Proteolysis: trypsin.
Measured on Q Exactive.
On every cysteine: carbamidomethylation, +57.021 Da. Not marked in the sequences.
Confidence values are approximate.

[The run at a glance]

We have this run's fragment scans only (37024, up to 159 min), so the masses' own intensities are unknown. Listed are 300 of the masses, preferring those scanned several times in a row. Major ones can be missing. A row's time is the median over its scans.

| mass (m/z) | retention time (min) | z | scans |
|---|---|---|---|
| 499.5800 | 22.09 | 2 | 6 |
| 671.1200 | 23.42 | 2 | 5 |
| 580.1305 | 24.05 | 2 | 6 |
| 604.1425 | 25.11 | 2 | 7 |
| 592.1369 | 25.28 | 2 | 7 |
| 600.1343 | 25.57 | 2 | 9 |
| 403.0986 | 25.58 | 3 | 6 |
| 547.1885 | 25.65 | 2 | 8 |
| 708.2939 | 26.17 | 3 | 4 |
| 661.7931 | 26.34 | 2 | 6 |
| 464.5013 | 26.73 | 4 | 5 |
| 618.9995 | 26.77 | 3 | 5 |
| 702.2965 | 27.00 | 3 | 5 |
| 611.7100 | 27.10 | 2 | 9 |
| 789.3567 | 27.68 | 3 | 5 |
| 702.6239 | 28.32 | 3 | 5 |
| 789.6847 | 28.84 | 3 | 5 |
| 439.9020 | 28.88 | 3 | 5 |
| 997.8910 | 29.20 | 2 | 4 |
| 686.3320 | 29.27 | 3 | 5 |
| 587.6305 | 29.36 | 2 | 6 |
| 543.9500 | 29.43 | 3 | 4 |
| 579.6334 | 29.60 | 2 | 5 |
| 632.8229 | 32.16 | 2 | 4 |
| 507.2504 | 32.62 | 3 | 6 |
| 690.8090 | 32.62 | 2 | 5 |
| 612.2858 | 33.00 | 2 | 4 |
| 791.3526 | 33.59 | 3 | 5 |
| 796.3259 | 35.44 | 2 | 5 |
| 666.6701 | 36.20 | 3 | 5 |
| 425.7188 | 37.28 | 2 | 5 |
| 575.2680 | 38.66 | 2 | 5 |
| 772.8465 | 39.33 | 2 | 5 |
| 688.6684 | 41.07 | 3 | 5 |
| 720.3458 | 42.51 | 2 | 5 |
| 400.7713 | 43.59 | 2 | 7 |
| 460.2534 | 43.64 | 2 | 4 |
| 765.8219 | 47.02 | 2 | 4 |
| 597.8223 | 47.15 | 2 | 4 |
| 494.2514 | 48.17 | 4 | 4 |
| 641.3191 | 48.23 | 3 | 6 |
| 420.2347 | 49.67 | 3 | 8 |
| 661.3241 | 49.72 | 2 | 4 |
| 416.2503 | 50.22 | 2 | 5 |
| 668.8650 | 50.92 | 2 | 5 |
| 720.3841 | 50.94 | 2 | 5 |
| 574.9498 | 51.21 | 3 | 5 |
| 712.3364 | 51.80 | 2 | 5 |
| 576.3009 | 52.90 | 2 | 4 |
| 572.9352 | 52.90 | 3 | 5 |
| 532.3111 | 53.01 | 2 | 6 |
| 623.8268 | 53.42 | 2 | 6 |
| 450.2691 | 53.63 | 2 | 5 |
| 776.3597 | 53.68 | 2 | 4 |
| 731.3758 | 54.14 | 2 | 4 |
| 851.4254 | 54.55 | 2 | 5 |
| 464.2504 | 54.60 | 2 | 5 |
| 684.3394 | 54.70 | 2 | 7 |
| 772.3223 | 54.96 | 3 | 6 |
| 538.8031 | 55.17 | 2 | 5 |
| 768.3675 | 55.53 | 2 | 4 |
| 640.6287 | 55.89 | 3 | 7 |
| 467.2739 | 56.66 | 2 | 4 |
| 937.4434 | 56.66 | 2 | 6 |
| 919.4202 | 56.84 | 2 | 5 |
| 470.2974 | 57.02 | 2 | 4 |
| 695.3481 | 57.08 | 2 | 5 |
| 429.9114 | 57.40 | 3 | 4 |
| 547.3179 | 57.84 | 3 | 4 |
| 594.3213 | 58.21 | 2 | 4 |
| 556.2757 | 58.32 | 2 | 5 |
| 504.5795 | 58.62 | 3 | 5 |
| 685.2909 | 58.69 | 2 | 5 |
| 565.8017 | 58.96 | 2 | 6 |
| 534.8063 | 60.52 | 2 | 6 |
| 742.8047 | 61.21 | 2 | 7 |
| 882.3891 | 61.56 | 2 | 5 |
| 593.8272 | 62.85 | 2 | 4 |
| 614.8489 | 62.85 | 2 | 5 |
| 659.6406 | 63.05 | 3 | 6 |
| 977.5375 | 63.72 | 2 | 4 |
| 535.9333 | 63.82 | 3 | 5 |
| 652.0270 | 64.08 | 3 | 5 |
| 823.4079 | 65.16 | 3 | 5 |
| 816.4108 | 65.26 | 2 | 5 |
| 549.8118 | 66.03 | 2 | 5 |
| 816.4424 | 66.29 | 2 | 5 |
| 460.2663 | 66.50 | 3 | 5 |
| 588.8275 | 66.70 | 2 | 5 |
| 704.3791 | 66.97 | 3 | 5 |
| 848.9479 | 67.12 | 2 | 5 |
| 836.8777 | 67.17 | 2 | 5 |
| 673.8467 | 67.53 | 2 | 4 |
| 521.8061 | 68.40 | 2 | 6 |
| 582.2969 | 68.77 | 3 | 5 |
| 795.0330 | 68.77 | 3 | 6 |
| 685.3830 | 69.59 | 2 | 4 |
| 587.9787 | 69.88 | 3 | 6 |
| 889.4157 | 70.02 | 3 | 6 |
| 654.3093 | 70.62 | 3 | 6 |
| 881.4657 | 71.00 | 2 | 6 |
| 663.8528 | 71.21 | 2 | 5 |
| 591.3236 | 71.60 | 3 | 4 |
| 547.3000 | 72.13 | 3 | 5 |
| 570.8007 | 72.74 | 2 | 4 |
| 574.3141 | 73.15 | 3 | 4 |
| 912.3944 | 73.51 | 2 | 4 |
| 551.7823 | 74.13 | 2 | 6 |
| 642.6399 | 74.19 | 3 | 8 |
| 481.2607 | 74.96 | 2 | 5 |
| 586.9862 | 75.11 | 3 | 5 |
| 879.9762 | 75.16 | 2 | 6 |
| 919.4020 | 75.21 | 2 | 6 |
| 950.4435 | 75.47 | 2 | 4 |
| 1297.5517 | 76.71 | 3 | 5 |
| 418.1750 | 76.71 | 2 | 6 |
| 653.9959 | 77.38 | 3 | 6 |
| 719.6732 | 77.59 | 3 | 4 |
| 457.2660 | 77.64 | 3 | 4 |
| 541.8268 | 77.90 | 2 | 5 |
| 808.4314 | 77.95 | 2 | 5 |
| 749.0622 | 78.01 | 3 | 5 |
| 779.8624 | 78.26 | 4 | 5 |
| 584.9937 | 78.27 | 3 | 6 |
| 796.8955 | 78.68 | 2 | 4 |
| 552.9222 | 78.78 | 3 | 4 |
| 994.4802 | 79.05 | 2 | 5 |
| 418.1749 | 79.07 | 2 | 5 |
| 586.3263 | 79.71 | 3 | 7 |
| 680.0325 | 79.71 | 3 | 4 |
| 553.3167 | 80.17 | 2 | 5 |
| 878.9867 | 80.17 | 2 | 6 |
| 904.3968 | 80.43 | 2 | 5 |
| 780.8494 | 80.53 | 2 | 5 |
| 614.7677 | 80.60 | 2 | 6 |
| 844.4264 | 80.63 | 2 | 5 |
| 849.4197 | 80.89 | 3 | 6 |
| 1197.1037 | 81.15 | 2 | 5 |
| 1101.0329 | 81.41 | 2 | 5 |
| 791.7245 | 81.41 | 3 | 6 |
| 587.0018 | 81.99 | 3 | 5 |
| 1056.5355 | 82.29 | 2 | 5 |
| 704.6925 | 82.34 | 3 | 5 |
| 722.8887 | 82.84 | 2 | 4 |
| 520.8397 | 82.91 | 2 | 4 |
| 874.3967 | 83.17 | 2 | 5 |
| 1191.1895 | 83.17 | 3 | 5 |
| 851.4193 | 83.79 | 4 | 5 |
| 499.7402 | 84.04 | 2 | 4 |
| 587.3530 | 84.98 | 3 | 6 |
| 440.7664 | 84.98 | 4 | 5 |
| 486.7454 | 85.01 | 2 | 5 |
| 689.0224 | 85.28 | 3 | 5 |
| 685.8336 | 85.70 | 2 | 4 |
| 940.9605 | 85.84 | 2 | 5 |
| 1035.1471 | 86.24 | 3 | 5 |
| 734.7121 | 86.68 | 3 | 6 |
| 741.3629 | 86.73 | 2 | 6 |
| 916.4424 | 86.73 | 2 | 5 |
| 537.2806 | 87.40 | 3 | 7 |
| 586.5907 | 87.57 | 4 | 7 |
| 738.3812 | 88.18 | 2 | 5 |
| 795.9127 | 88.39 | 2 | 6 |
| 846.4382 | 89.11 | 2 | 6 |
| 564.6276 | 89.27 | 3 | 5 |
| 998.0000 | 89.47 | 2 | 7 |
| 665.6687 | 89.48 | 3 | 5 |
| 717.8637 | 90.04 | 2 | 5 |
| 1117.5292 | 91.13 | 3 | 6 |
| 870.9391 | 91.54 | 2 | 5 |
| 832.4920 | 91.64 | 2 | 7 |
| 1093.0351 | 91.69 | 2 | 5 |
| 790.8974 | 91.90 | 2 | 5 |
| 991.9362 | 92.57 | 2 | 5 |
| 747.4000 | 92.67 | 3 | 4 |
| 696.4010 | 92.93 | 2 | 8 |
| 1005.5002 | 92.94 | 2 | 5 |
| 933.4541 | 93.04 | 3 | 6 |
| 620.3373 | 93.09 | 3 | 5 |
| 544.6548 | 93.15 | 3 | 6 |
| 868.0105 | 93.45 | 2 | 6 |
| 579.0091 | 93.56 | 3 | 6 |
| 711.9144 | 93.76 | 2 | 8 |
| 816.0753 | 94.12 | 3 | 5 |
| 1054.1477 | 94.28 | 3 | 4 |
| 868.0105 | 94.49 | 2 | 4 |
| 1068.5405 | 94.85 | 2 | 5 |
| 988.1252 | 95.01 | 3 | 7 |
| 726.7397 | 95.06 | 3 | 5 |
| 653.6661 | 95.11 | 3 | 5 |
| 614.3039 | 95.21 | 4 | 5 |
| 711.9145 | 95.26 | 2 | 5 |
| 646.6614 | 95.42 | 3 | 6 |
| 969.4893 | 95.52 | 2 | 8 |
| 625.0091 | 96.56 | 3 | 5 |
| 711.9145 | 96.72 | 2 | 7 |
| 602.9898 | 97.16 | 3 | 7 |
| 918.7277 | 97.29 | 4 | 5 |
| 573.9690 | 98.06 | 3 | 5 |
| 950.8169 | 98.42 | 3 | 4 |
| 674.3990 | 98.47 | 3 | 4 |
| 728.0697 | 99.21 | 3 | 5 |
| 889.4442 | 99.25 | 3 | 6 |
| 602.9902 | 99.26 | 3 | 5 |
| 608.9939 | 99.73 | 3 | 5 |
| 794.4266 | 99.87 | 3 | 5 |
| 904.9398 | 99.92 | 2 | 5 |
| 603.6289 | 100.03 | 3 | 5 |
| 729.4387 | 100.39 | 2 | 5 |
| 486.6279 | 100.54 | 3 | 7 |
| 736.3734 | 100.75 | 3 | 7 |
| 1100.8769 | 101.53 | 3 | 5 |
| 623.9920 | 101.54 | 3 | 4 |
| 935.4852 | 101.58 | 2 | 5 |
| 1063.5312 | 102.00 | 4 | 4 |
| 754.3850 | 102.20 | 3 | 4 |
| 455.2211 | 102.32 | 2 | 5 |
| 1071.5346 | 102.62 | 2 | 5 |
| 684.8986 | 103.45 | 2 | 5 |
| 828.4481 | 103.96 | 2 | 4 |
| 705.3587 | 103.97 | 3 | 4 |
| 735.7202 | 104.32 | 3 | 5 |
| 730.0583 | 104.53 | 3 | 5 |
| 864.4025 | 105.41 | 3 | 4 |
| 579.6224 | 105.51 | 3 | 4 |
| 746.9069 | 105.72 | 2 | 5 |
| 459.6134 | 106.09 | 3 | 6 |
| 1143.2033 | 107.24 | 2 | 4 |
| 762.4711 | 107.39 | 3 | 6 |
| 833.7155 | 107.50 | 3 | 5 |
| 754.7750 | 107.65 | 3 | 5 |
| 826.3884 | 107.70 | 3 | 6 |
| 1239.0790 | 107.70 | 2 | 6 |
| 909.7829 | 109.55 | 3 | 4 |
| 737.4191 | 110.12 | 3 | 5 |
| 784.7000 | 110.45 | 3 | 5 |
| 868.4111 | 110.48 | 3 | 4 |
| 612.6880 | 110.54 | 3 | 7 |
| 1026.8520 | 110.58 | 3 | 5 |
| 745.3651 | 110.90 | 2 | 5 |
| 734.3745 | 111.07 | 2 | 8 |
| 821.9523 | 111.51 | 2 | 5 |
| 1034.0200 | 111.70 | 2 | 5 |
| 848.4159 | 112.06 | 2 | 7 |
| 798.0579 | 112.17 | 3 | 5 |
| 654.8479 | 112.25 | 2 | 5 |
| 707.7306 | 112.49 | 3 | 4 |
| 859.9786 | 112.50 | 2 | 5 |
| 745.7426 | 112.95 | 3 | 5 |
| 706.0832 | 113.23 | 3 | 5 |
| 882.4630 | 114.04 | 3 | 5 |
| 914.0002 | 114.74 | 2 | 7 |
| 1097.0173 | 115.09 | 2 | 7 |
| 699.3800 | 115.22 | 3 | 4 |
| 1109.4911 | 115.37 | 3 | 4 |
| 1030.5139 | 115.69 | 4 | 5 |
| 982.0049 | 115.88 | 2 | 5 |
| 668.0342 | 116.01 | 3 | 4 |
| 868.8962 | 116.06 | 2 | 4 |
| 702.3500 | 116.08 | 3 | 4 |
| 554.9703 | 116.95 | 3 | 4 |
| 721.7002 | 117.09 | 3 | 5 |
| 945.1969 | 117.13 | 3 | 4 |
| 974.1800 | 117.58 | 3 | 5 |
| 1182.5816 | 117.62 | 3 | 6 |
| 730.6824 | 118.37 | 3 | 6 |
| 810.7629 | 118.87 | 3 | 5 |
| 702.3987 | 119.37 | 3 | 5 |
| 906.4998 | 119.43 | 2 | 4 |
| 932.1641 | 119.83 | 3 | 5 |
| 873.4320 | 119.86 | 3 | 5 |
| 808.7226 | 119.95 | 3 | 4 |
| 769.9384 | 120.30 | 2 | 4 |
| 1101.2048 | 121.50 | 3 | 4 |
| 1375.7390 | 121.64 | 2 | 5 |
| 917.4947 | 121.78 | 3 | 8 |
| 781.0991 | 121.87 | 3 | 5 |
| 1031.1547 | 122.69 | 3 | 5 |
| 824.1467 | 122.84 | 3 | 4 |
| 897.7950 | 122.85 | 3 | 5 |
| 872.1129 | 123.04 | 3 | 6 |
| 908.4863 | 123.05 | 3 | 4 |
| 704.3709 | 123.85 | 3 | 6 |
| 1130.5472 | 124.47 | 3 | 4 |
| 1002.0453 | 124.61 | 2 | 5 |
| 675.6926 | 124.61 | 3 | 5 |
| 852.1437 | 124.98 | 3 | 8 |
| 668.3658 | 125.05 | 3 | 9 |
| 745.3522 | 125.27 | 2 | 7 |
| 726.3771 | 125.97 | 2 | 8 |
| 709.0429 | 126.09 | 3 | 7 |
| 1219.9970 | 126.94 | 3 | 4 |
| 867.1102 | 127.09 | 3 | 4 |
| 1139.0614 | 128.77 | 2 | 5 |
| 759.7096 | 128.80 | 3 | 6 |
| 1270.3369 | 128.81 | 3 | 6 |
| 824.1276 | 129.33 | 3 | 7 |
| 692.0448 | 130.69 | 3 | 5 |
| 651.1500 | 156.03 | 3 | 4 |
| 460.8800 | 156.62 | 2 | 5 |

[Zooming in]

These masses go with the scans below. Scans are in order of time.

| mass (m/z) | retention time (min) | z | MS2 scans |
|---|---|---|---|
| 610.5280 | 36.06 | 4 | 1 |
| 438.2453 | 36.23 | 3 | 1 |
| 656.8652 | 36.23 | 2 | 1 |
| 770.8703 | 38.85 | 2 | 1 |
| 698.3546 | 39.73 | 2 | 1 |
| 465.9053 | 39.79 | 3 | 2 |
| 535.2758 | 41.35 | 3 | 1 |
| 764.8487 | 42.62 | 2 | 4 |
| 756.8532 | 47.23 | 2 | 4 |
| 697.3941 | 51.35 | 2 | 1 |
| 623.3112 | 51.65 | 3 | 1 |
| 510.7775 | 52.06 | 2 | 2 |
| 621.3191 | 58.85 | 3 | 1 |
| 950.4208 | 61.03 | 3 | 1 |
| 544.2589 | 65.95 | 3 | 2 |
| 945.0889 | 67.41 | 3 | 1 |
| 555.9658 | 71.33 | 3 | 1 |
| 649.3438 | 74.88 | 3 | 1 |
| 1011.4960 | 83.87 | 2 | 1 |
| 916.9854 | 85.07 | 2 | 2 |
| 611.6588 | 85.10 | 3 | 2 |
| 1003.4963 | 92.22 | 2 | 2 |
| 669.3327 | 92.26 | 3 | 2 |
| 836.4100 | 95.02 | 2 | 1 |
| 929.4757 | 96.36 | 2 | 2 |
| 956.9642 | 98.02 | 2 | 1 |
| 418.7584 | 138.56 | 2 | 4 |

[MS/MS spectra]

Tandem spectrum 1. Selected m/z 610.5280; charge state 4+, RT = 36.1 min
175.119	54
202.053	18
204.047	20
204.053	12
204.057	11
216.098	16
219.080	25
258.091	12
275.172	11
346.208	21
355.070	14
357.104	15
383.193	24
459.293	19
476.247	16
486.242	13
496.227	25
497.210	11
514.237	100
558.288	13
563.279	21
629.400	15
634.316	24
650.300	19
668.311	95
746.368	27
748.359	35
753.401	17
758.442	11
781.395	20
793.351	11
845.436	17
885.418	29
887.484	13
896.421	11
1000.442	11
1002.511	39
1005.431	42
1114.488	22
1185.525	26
Interpretation: ERNNPGLDDSGVANDHNASSVDR
Match probability: 99%
Competing matches: none
Fragment ions:
175.119	y1
383.193	PGLD internal
476.247	y4
486.242	a4
496.227	b4-18
497.210	b4-17
514.237	b4
563.279	y5
634.316	y6
650.300	b6-18
668.311	b6
748.359	y7
753.401	a7
781.395	b7
885.418	y8
896.421	b8
1000.442	y9
1114.488	y10
1185.525	y11

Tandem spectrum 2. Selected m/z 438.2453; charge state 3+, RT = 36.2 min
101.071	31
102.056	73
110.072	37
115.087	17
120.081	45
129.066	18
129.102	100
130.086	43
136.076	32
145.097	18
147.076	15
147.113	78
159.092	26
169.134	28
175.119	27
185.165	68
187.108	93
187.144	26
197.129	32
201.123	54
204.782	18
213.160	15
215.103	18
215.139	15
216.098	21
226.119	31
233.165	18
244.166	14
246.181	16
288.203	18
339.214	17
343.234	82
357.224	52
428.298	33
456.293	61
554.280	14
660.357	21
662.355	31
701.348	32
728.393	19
Interpretation: RVTVEGDNVPVK
Match probability: 99%
Competing matches: none
Fragment ions:
102.056	immonium E
120.081	b2-17^2
129.102	y1-18
130.086	y1-17
147.113	y1
246.181	y2
339.214	b3-18
343.234	y3
357.224	b3
428.298	a4
456.293	b4
728.393	y7

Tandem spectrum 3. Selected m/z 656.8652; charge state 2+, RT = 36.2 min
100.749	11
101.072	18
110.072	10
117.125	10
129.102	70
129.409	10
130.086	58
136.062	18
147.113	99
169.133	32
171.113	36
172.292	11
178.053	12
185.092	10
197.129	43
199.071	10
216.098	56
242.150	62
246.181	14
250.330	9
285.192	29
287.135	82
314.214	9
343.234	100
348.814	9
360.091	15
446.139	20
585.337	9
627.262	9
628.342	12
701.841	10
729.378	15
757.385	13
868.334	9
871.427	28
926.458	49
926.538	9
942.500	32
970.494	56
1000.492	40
The same neutral mass as scan 2, in a different charge state and at about the same time. The peaks in common include scan 2's y1, y2 and y3.
Interpretation: RVTVEGDNVPVK
Match probability: 99%
Competing matches: none
Fragment ions:
129.102	y1-18
130.086	y1-17
147.113	y1
246.181	y2
343.234	y3
585.337	b5
757.385	b7
871.427	b8
942.500	a9
970.494	b9

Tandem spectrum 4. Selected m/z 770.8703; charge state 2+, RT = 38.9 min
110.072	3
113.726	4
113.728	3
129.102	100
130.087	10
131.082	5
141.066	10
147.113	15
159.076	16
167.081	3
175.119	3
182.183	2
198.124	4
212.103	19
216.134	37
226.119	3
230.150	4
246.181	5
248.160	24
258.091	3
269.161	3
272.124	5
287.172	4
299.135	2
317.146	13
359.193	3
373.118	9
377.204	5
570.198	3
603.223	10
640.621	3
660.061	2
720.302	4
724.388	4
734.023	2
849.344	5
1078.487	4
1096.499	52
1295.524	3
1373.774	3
Interpretation: GTASKPCDFTVETK
Match probability: 99%
Competing matches: none
Fragment ions:
129.102	y1-18
130.087	y1-17
131.082	a2
141.066	b2-18
147.113	y1
159.076	b2
198.124	SK-18 internal
212.103	b3-18
216.134	SK internal
230.150	y2-18
248.160	y2
258.091	PC internal
269.161	ASK-18 internal
287.172	ASK internal
299.135	b4-18
317.146	b4
359.193	y3-18
373.118	PCD internal
377.204	y3
720.302	PCDFTV internal
724.388	y6
1078.487	y9-18
1096.499	y9

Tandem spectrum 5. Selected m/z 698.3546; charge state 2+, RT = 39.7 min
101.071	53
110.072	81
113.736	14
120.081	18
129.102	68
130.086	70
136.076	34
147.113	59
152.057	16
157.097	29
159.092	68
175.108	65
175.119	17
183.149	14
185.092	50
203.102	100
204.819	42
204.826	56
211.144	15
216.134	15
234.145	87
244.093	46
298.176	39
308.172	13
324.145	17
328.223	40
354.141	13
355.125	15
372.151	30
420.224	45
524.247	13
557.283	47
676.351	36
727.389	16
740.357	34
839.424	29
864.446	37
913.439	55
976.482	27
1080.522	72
Interpretation: TTISEHAVHWSK
Match probability: 99%
Competing matches: none
Fragment ions:
110.072	immonium H
129.102	y1-18
130.086	y1-17
147.113	y1
159.092	immonium W
175.108	a2
185.092	b2-18
203.102	b2
216.134	y2-18
234.145	y2
298.176	b3-18
308.172	HAV internal
324.145	HW internal
354.141	SEH internal
420.224	y3
557.283	y4
727.389	y6
740.357	b7
839.424	b8
864.446	y7
976.482	b9
1080.522	y9

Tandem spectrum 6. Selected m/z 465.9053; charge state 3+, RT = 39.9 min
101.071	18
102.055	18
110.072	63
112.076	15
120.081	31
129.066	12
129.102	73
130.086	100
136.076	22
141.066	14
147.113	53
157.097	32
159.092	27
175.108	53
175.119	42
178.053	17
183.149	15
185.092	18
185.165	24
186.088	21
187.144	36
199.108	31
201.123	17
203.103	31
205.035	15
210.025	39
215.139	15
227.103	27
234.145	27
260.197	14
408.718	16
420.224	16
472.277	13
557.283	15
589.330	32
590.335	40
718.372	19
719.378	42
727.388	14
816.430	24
The same neutral mass as scan 5, at another charge and at about the same time. Shared peaks include scan 5's b2, y1, y2, y3, y4 and y6.
Interpretation: TTISEHAVHWSK
Match probability: 99%
Competing matches: none
Fragment ions:
102.055	immonium E
110.072	immonium H
129.102	y1-18
130.086	y1-17
147.113	y1
159.092	immonium W
175.108	a2
185.092	b2-18
203.103	b2
234.145	y2
420.224	y3
557.283	y4
727.388	y6

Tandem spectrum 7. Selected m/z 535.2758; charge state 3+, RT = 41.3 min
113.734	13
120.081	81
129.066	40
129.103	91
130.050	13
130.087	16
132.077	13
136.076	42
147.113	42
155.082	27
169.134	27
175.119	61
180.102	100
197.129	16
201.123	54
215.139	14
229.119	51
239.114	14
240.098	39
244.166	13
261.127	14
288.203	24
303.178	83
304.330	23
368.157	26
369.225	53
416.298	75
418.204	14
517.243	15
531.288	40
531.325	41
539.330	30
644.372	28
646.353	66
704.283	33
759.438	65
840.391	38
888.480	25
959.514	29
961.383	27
Interpretation: IM[Oxidation]QQQAEIDDLRK
Match probability: 99%
Competing matches: none
Fragment ions:
129.103	y1-18
130.087	y1-17
147.113	y1
197.129	b2-64
261.127	b2
416.298	y3
517.243	b4
531.325	y4
646.353	y5
759.438	y6
888.480	y7
959.514	y8

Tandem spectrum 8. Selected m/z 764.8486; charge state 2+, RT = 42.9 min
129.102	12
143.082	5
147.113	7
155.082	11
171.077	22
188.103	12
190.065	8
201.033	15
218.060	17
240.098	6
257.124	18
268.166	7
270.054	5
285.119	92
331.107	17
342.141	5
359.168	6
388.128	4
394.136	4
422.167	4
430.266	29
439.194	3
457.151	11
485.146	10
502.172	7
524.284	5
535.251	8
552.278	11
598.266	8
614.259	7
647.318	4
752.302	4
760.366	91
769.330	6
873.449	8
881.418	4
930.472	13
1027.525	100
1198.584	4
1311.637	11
Interpretation: GCP[Oxidation]GNPGLP[Oxidation]GCP[Oxidation]GLK
Match probability: 75%
Competing matches: anything else (confidence 25%)
Fragment ions:
129.102	y1-18
143.082	P[Oxidation]G-28 internal
147.113	y1
155.082	PG internal
171.077	P[Oxidation]G internal
190.065	a2
218.060	b2
268.166	PGL internal
285.119	P[Oxidation]GN internal
331.107	b3
388.128	b4
430.266	y4
439.194	P[Oxidation]GNPG internal
485.146	b5-17
502.172	b5
552.278	P[Oxidation]GNPGL internal
598.266	PGLP[Oxidation]GC internal
614.259	P[Oxidation]GCP[Oxidation]GL internal
647.318	y6
752.302	b8-17
760.366	y7
769.330	b8
873.449	y8
930.472	y9
1027.525	y10
1198.584	y12
1311.637	y13

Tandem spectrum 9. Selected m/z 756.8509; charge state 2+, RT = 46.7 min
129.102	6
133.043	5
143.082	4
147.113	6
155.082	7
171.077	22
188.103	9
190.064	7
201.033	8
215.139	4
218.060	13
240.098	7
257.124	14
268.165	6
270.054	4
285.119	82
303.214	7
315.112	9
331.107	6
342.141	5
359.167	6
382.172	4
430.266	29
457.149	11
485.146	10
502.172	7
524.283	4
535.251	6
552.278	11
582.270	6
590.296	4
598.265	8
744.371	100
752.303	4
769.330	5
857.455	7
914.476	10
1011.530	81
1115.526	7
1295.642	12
Interpretation: GCP[Oxidation]GNPGLPGCP[Oxidation]GLK
Match probability: 70%
Competing matches: anything else (confidence 30%)
Fragment ions:
129.102	y1-18
133.043	immonium C(cam)
143.082	P[Oxidation]G-28 internal
147.113	y1
155.082	PG internal
171.077	P[Oxidation]G internal
190.064	a2
218.060	b2
268.165	PGL internal
285.119	P[Oxidation]GN internal
315.112	PGC internal
331.107	b3
382.172	P[Oxidation]GNP internal
430.266	y4
485.146	b5-17
502.172	b5
552.278	P[Oxidation]GNPGL internal
582.270	PGLPGC internal
590.296	y5
598.265	PGCP[Oxidation]GL internal
744.371	y7
752.303	b8-17
769.330	b8
857.455	y8
914.476	y9
1011.530	y10
1295.642	y13

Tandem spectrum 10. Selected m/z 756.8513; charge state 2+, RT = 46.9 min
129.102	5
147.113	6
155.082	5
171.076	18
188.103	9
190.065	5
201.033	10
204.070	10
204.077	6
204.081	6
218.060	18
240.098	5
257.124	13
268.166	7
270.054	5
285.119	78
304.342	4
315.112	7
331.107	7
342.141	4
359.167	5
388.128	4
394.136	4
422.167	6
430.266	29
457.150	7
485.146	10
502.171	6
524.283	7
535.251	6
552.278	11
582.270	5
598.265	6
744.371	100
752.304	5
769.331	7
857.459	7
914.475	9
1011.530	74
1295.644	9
Interpretation: GCP[Oxidation]GNPGLPGCP[Oxidation]GLK
Match probability: 75%
Competing matches: anything else (confidence 25%)
Fragment ions:
129.102	y1-18
147.113	y1
155.082	PG internal
171.076	P[Oxidation]G internal
190.065	a2
218.060	b2
268.166	PGL internal
285.119	P[Oxidation]GN internal
315.112	PGC internal
331.107	b3
388.128	b4
430.266	y4
485.146	b5-17
502.171	b5
552.278	P[Oxidation]GNPGL internal
582.270	PGLPGC internal
598.265	PGCP[Oxidation]GL internal
744.371	y7
752.304	b8-17
769.331	b8
857.459	y8
914.475	y9
1011.530	y10
1295.644	y13

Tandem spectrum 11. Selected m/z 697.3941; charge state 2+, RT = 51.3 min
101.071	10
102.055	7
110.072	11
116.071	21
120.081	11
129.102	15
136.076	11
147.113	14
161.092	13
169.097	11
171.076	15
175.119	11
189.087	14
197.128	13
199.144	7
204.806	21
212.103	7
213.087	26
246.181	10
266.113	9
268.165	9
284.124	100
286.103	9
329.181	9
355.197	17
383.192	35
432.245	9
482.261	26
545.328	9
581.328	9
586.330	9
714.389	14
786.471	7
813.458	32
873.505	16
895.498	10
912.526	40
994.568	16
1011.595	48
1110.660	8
Interpretation: DPAVVVVQTRPVN
Match probability: 99%
Competing matches: none
Fragment ions:
101.071	immonium Q
169.097	PA internal
197.128	PV internal
199.144	VV internal
213.087	b2
266.113	b3-18
268.165	PAV internal
284.124	b3
329.181	y3
355.197	a4
383.192	b4
482.261	b5
581.328	b6
586.330	y5
714.389	y6
813.458	y7
895.498	y8-17
912.526	y8
994.568	y9-17
1011.595	y9
1110.660	y10

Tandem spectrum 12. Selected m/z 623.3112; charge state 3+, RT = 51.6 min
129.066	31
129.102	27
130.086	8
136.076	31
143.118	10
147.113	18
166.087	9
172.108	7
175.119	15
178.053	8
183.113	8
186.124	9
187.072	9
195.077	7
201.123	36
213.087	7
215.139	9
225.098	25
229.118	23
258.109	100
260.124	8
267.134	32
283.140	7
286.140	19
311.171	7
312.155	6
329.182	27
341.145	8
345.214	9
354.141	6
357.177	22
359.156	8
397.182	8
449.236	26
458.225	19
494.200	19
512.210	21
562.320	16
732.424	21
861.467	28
Interpretation: SHESAPGQNVEGIIGASSK
Match probability: 90%
Competing matches: none
Fragment ions:
129.102	y1-18
130.086	y1-17
147.113	y1
225.098	b2
283.140	PGQ internal
286.140	VEG internal
329.182	IGAS internal
354.141	b3
397.182	PGQN internal
449.236	y5
494.200	b5-18
512.210	b5
562.320	y6
732.424	y8
861.467	y9

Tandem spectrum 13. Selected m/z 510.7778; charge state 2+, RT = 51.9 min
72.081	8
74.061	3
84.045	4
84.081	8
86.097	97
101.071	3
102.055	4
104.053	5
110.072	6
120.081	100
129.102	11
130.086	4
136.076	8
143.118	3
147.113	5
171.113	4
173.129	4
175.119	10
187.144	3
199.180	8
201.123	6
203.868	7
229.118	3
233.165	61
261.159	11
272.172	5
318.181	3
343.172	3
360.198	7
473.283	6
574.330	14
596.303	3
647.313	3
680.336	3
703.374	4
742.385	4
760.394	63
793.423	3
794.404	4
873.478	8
Interpretation: FLGETIGQR
Match probability: 99%
Competing matches: none
Fragment ions:
74.061	immonium T
84.045	immonium E-18
86.097	immonium L/I
101.071	immonium Q
102.055	immonium E
120.081	immonium F
143.118	LG-28 internal
171.113	LG internal
175.119	y1
233.165	a2
261.159	b2
318.181	b3
343.172	y3-17
360.198	y3
473.283	y4
574.330	y5
703.374	y6
742.385	y7-18
760.394	y7
873.478	y8

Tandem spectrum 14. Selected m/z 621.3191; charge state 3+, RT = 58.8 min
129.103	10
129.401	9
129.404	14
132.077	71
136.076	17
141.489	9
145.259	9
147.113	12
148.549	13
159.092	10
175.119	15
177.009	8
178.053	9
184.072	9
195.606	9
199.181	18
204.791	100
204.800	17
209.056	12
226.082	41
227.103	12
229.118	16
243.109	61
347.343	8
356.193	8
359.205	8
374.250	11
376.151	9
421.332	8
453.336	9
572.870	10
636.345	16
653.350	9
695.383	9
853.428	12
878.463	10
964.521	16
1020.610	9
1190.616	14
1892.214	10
Interpretation: NQLTTNPENTIFDAKR
Match probability: 90%
Competing matches: none
Fragment ions:
175.119	y1
226.082	b2-17
243.109	b2
356.193	b3
374.250	y3
636.345	y5
964.521	y8
1190.616	y10

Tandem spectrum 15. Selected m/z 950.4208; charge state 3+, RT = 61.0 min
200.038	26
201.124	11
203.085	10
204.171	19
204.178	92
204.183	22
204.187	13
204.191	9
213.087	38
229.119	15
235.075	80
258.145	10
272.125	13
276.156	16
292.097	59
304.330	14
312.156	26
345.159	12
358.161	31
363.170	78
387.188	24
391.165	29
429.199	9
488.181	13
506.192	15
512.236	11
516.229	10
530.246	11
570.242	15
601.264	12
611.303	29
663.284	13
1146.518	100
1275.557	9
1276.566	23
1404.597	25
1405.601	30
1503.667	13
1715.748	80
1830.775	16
Interpretation: SM[Oxidation]GVDLEATVDPDVEEPEEKEEEEK
Match probability: 99%
Competing matches: none
Fragment ions:
201.124	TV internal
213.087	DP internal
229.119	DL internal
235.075	b2
258.145	y2-18
272.125	GVD internal
276.156	y2
292.097	b3
312.156	VDP internal
358.161	DLE internal
363.170	a4
387.188	y3-18
391.165	b4
429.199	DLEA internal
488.181	b5-18
506.192	b5
516.229	y4-18
570.242	PDVEE internal
601.264	b6-18
663.284	y5
1146.518	y9
1275.557	y10
1404.597	y11
1405.601	y11 13C
1503.667	y12
1715.748	y14
1830.775	y15

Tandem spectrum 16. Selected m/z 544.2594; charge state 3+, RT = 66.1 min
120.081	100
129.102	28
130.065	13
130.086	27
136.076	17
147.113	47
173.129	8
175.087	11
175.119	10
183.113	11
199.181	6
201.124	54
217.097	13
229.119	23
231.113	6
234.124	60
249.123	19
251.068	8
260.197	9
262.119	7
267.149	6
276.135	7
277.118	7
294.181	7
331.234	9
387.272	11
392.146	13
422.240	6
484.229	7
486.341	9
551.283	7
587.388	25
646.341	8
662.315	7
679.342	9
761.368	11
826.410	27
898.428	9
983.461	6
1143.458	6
Interpretation: VEFEDLHDAEDAIK
Match probability: 99%
Competing matches: none
Fragment ions:
120.081	immonium F
129.102	y1-18
130.086	y1-17
147.113	y1
201.124	a2
229.119	b2
249.123	EF-28 internal
260.197	y2
277.118	EF internal
331.234	y3
392.146	FED internal
646.341	y6
761.368	y7
898.428	y8

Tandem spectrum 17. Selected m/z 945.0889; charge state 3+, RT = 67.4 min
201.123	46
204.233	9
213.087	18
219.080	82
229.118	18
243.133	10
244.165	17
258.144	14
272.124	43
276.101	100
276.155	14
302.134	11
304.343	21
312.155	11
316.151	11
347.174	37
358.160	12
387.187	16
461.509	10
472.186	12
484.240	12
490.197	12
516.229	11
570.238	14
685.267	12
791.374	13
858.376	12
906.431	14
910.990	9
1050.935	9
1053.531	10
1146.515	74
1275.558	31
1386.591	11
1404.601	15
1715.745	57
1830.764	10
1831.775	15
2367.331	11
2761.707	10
Compared with scan 15, this peptide measures about 16.00 Da lighter. The peaks in common include scan 15's y2, y9, y10, y11, y14 and y15. Shifted by that mass: that scan's b2 to 219.080, b3 to 276.101, b5 to 490.197.
Interpretation: SMGVDLEATVDPDVEEPEEKEEEEK
Match probability: 90%
Competing matches: none
Fragment ions:
201.123	TV internal
213.087	DP internal
219.080	b2
229.118	DL internal
243.133	LE internal
258.144	y2-18
272.124	GVD internal
276.101	b3
276.155	y2
302.134	EAT internal
312.155	VDP internal
316.151	TVD internal
358.160	DLE internal
387.187	y3-18
472.186	b5-18
484.240	PEEK internal
490.197	b5
516.229	y4-18
570.238	PDVEE internal
791.374	y6
858.376	y14^2
1146.515	y9
1275.558	y10
1386.591	y11-18
1404.601	y11
1715.745	y14
1830.764	y15
1831.775	y15 13C

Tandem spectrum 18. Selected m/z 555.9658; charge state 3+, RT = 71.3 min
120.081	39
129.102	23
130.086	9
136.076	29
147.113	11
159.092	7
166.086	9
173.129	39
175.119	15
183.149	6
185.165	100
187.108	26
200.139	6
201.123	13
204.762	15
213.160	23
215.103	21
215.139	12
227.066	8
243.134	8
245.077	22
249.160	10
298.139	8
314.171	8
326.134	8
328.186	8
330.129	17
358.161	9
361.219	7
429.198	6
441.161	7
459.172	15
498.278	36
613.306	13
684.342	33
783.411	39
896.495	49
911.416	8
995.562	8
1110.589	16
Interpretation: VLEDVDVLVADHVSR
Match probability: 99%
Competing matches: none
Fragment ions:
175.119	y1
185.165	a2
187.108	VS internal
213.160	b2
215.103	DV internal
215.139	LE-28 internal
227.066	ED-18 internal
243.134	LE internal
245.077	ED internal
314.171	VDV internal
328.186	DVL internal
330.129	DVD internal
358.161	LED internal
361.219	y3
429.198	DVDV internal
459.172	EDVD internal
498.278	y4
613.306	y5
684.342	y6
783.411	y7
896.495	y8
995.562	y9
1110.589	y10

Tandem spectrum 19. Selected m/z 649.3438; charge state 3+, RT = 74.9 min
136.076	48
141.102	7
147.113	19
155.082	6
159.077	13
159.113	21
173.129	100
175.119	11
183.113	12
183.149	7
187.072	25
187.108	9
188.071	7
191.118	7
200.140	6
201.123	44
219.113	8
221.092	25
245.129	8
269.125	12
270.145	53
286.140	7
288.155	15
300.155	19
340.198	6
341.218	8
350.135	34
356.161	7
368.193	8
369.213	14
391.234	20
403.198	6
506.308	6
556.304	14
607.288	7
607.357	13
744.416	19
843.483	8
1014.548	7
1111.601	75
Interpretation: SLSVYGEVPGNVHTALFR
Match probability: 99%
Competing matches: none
Fragment ions:
136.076	immonium Y
155.082	PG internal
159.077	GE-28 internal
159.113	SV-28 internal
173.129	a2
175.119	y1
183.113	b2-18
187.072	GE internal
187.108	SV internal
201.123	b2
221.092	YG internal
269.125	PGN internal
270.145	b3-18
286.140	GEV internal
288.155	b3
350.135	YGE internal
368.193	VPGN internal
369.213	b4-18
506.308	y4
556.304	y10^2
607.357	y5
744.416	y6
843.483	y7
1014.548	y9
1111.601	y10

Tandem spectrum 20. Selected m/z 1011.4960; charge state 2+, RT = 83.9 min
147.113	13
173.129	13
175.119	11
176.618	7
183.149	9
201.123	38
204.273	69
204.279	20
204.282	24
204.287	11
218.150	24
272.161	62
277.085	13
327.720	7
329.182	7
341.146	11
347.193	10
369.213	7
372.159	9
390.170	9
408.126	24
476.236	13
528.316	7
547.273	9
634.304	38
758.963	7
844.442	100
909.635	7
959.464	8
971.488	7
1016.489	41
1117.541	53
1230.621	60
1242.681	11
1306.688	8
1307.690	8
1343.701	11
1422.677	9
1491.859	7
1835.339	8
Interpretation: SLAMEM[Oxidation]ILTGDPISAEEAK
Match probability: 85%
Competing matches: SLAM[Oxidation]EMILTGDPISAEEAK (confidence 10%)
These differ only in where the modification sits.
Fragment ions (first sequence):
147.113	y1
173.129	a2
201.123	b2
218.150	y2
272.161	b3
277.085	EM[Oxidation] internal
329.182	y3-18
347.193	y3
369.213	PISA internal
372.159	EM[Oxidation]I-18 internal
390.170	EM[Oxidation]I internal
408.126	MEM[Oxidation] internal
476.236	y4
547.273	y5
634.304	y6
844.442	y8
959.464	y9
1016.489	y10
1117.541	y11
1230.621	y12
1343.701	y13

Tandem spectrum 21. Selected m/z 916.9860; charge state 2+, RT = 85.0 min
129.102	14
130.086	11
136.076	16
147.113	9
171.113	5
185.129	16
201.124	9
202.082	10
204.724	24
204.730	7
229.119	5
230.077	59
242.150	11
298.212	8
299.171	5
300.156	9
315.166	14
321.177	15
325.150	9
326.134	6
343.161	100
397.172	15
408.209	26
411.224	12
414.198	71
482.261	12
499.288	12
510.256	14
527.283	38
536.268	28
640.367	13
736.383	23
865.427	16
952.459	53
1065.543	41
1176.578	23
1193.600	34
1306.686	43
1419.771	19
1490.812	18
Interpretation: NDIALLQLSESIQSSSK
Match probability: 99%
Competing matches: none
Fragment ions:
129.102	y1-18
130.086	y1-17
147.113	y1
185.129	IA internal
201.124	LS internal
202.082	a2
229.119	DI internal
230.077	b2
242.150	LQ internal
298.212	IAL internal
300.156	DIA internal
315.166	a3
321.177	y3
325.150	b3-18
326.134	b3-17
343.161	b3
397.172	b4-17
408.209	y4
414.198	b4
499.288	a5
510.256	b5-17
527.283	b5
536.268	y5
640.367	b6
736.383	y7
865.427	y8
952.459	y9
1065.543	y10
1176.578	y11-17
1193.600	y11
1306.686	y12
1419.771	y13
1490.812	y14

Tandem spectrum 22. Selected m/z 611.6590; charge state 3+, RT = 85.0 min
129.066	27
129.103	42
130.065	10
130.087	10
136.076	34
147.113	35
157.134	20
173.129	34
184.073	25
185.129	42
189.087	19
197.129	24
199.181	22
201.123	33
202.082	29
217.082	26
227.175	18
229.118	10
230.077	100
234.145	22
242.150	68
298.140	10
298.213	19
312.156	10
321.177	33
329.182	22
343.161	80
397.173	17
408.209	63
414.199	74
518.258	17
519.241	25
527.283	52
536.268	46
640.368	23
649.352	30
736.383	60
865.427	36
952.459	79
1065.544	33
Same neutral mass as scan 21, at another charge and at about the same time. The peaks in common include that scan's y1, y3, y4, y5, y7, y8, y9 and y10.
Interpretation: NDIALLQLSESIQSSSK
Match probability: 99%
Competing matches: none
Fragment ions:
129.103	y1-18
130.087	y1-17
147.113	y1
157.134	IA-28 internal
173.129	LS-28 internal
185.129	IA internal
189.087	SE-28 internal
199.181	LL-28 internal
201.123	LS internal
202.082	a2
217.082	SE internal
227.175	LL internal
229.118	DI internal
230.077	b2
234.145	y2
242.150	LQ internal
298.213	IAL internal
321.177	y3
329.182	QLS internal
343.161	b3
397.173	b4-17
408.209	y4
414.199	b4
518.258	y5-18
519.241	y5-17
527.283	b5
536.268	y5
640.368	b6
649.352	y6
736.383	y7
865.427	y8
952.459	y9
1065.544	y10

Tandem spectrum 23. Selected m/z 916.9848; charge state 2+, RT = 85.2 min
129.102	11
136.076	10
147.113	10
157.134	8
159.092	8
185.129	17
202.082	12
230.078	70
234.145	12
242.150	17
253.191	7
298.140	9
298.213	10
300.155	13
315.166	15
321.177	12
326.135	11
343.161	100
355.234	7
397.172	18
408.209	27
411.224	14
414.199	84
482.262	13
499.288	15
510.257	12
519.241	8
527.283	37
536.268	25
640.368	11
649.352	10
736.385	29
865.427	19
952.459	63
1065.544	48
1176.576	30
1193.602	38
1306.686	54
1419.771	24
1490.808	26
Same neutral mass as scan 22, in a different charge state and at about the same time. Shared peaks include that scan's y3, y4, y5, y6, y7, y8, y9 and y10.
Interpretation: NDIALLQLSESIQSSSK
Match probability: 99%
Competing matches: none
Fragment ions:
129.102	y1-18
147.113	y1
157.134	IA-28 internal
185.129	IA internal
202.082	a2
230.078	b2
234.145	y2
242.150	LQ internal
298.213	IAL internal
300.155	DIA internal
315.166	a3
321.177	y3
326.135	b3-17
343.161	b3
355.234	LLQ internal
397.172	b4-17
408.209	y4
414.199	b4
499.288	a5
510.257	b5-17
519.241	y5-17
527.283	b5
536.268	y5
640.368	b6
649.352	y6
736.385	y7
865.427	y8
952.459	y9
1065.544	y10
1176.576	y11-17
1193.602	y11
1306.686	y12
1419.771	y13
1490.808	y14

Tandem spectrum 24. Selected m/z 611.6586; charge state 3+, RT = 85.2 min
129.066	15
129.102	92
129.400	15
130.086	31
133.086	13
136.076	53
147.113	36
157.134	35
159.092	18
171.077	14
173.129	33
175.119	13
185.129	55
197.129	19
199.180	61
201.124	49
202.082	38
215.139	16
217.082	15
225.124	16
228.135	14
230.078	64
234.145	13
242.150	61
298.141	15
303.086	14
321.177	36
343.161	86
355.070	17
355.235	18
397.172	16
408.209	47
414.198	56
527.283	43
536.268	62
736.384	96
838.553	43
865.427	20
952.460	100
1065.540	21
Same neutral mass as scan 23, at another charge and at about the same time. Recurring here: that scan's y2, y3, y4, y5, y7, y8, y9 and y10.
Interpretation: NDIALLQLSESIQSSSK
Match probability: 99%
Competing matches: none
Fragment ions:
129.102	y1-18
130.086	y1-17
147.113	y1
157.134	IA-28 internal
173.129	LS-28 internal
185.129	IA internal
201.124	LS internal
202.082	a2
217.082	SE internal
230.078	b2
234.145	y2
242.150	LQ internal
321.177	y3
343.161	b3
355.235	LLQ internal
397.172	b4-17
408.209	y4
414.198	b4
527.283	b5
536.268	y5
736.384	y7
865.427	y8
952.460	y9
1065.540	y10

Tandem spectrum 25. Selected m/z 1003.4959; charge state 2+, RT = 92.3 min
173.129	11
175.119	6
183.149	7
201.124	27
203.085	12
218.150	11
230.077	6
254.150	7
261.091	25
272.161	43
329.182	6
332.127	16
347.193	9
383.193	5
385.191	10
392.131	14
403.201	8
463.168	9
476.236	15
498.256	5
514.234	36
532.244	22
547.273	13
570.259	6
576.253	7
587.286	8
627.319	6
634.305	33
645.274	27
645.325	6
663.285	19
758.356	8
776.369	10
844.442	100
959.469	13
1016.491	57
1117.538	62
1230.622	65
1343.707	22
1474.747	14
Against scan 20, the neutral mass is about 16.00 Da lighter. Shared peaks include that scan's y5, y6, y8, y9, y10, y11, y12 and y13.
Interpretation: SLAMEMILTGDPISAEEAK
Match probability: 99%
Competing matches: none
Fragment ions:
173.129	a2
201.124	b2
203.085	AM internal
218.150	y2
254.150	b3-18
261.091	ME internal
272.161	b3
329.182	y3-18
332.127	AME internal
347.193	y3
383.193	GDPI internal
385.191	b4-18
392.131	MEM internal
403.201	b4
463.168	AMEM internal
476.236	y4
498.256	PISAE internal
514.234	b5-18
532.244	b5
547.273	y5
634.305	y6
645.274	b6-18
663.285	b6
758.356	b7-18
776.369	b7
844.442	y8
959.469	y9
1016.491	y10
1117.538	y11
1230.622	y12
1343.707	y13
1474.747	y14

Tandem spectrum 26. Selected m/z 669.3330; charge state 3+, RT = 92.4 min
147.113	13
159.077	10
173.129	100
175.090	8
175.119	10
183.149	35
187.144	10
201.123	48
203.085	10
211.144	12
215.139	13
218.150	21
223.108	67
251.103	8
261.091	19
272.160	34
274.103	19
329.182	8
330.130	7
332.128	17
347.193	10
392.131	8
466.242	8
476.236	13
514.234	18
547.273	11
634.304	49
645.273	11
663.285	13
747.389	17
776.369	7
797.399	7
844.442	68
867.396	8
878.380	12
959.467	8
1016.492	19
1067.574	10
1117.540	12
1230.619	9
The same neutral mass as scan 25, at another charge and at about the same time. The peaks in common include that scan's y4, y5, y6, y8, y9, y10, y11 and y12.
Interpretation: SLAMEMILTGDPISAEEAK
Match probability: 99%
Competing matches: none
Fragment ions:
147.113	y1
159.077	TG internal
173.129	a2
175.090	AM-28 internal
183.149	PI-28 internal
187.144	LT-28 internal
201.123	b2
203.085	AM internal
211.144	PI internal
215.139	LT internal
218.150	y2
261.091	ME internal
272.160	b3
274.103	TGD internal
329.182	y3-18
330.130	AEE internal
332.128	AME internal
347.193	y3
392.131	MEM internal
476.236	y4
514.234	b5-18
547.273	y5
634.304	y6
645.273	b6-18
663.285	b6
747.389	y7
776.369	b7
844.442	y8
959.467	y9
1016.492	y10
1117.540	y11
1230.619	y12

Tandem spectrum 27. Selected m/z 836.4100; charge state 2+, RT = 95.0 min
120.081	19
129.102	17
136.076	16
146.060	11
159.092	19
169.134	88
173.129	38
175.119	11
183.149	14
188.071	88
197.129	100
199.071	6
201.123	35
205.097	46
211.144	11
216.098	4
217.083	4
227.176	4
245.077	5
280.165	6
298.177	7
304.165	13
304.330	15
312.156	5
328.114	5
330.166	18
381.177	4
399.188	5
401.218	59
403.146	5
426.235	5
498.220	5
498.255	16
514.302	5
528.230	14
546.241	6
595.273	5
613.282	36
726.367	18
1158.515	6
Interpretation: TVESEPLSAEDLPVW
Match probability: 99%
Competing matches: none
Fragment ions:
159.092	immonium W
173.129	a2
201.123	b2
205.097	y1
280.165	PLS-18 internal
298.177	PLS internal
304.165	y2
312.156	b3-18
330.166	b3
399.188	b4-18
401.218	y3
403.146	SAED internal
498.255	PLSAE internal
514.302	y4
528.230	b5-18
546.241	b5
613.282	PLSAED internal
1158.515	b11

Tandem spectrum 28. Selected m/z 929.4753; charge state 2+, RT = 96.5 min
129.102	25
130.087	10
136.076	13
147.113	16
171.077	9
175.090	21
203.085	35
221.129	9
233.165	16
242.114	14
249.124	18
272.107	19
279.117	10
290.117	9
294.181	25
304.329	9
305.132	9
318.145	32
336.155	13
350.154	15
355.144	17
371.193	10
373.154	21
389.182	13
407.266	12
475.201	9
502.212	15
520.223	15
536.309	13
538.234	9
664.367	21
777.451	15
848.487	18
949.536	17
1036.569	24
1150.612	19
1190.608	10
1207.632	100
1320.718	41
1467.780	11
Interpretation: MASTFIGNSTAIQELFK
Match probability: 99%
Competing matches: none
Fragment ions:
129.102	y1-18
130.087	y1-17
147.113	y1
175.090	a2
203.085	b2
221.129	TF-28 internal
249.124	TF internal
272.107	b3-18
290.117	b3
294.181	y2
318.145	STF-18 internal
336.155	STF internal
371.193	IQE internal
373.154	b4-18
407.266	y3
520.223	b5-18
536.309	y4
538.234	b5
664.367	y5
777.451	y6
848.487	y7
949.536	y8
1036.569	y9
1150.612	y10
1190.608	y11-17
1207.632	y11
1320.718	y12
1467.780	y13

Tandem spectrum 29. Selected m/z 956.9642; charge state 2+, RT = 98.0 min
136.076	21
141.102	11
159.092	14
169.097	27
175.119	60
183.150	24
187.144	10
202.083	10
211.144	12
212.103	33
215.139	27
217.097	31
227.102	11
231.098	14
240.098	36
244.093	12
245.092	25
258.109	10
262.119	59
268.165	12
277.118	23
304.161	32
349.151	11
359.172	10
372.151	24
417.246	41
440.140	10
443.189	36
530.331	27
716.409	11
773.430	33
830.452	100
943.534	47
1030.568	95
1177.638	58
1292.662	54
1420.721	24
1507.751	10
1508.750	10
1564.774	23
Interpretation: FNSGSQDFSLGGWLLER
Match probability: 99%
Competing matches: none
Fragment ions:
159.092	immonium W
175.119	y1
202.083	NS internal
244.093	QD internal
245.092	b2-17
262.119	b2
304.161	y2
349.151	b3
417.246	y3
530.331	y4
716.409	y5
773.430	y6
830.452	y7
943.534	y8
1030.568	y9
1177.638	y10
1292.662	y11
1420.721	y12
1507.751	y13
1508.750	y13 13C
1564.774	y14

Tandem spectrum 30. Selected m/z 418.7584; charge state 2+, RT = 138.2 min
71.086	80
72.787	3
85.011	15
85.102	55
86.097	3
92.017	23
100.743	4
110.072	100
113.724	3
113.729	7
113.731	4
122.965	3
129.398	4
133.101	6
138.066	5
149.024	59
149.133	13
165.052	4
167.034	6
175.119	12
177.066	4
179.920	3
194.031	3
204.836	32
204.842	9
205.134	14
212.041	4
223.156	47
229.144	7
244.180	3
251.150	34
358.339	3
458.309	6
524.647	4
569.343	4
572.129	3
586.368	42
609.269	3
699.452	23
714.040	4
Interpretation: unknown

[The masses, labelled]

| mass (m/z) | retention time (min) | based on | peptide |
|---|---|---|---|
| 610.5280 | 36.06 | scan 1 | ERNNPGLDDSGVANDHNASSVDR |
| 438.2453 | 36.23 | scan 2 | RVTVEGDNVPVK |
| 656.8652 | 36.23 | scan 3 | RVTVEGDNVPVK |
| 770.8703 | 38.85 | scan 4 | GTASKPCDFTVETK |
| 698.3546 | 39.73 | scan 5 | TTISEHAVHWSK |
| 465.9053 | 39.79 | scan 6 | TTISEHAVHWSK |
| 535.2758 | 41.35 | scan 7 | IM[Oxidation]QQQAEIDDLRK |
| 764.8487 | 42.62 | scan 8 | GCP[Oxidation]GNPGLP[Oxidation]GCP[Oxidation]GLK (uncertain) |
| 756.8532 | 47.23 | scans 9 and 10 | GCP[Oxidation]GNPGLPGCP[Oxidation]GLK (uncertain) |
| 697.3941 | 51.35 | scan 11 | DPAVVVVQTRPVN |
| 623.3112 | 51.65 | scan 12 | SHESAPGQNVEGIIGASSK |
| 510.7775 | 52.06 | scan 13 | FLGETIGQR |
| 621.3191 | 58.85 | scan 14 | NQLTTNPENTIFDAKR |
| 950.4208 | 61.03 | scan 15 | SM[Oxidation]GVDLEATVDPDVEEPEEKEEEEK |
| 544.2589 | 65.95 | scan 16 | VEFEDLHDAEDAIK |
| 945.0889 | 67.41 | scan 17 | SMGVDLEATVDPDVEEPEEKEEEEK |
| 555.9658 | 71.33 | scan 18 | VLEDVDVLVADHVSR |
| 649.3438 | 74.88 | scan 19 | SLSVYGEVPGNVHTALFR |
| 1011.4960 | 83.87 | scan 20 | SLAMEM[Oxidation]ILTGDPISAEEAK (site uncertain) |
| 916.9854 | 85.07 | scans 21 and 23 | NDIALLQLSESIQSSSK |
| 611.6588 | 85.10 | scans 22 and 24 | NDIALLQLSESIQSSSK |
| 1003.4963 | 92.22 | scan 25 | SLAMEMILTGDPISAEEAK |
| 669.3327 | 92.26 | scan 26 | SLAMEMILTGDPISAEEAK |
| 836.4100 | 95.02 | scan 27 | TVESEPLSAEDLPVW |
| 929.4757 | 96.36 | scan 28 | MASTFIGNSTAIQELFK |
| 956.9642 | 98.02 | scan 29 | FNSGSQDFSLGGWLLER |
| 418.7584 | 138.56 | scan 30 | no label |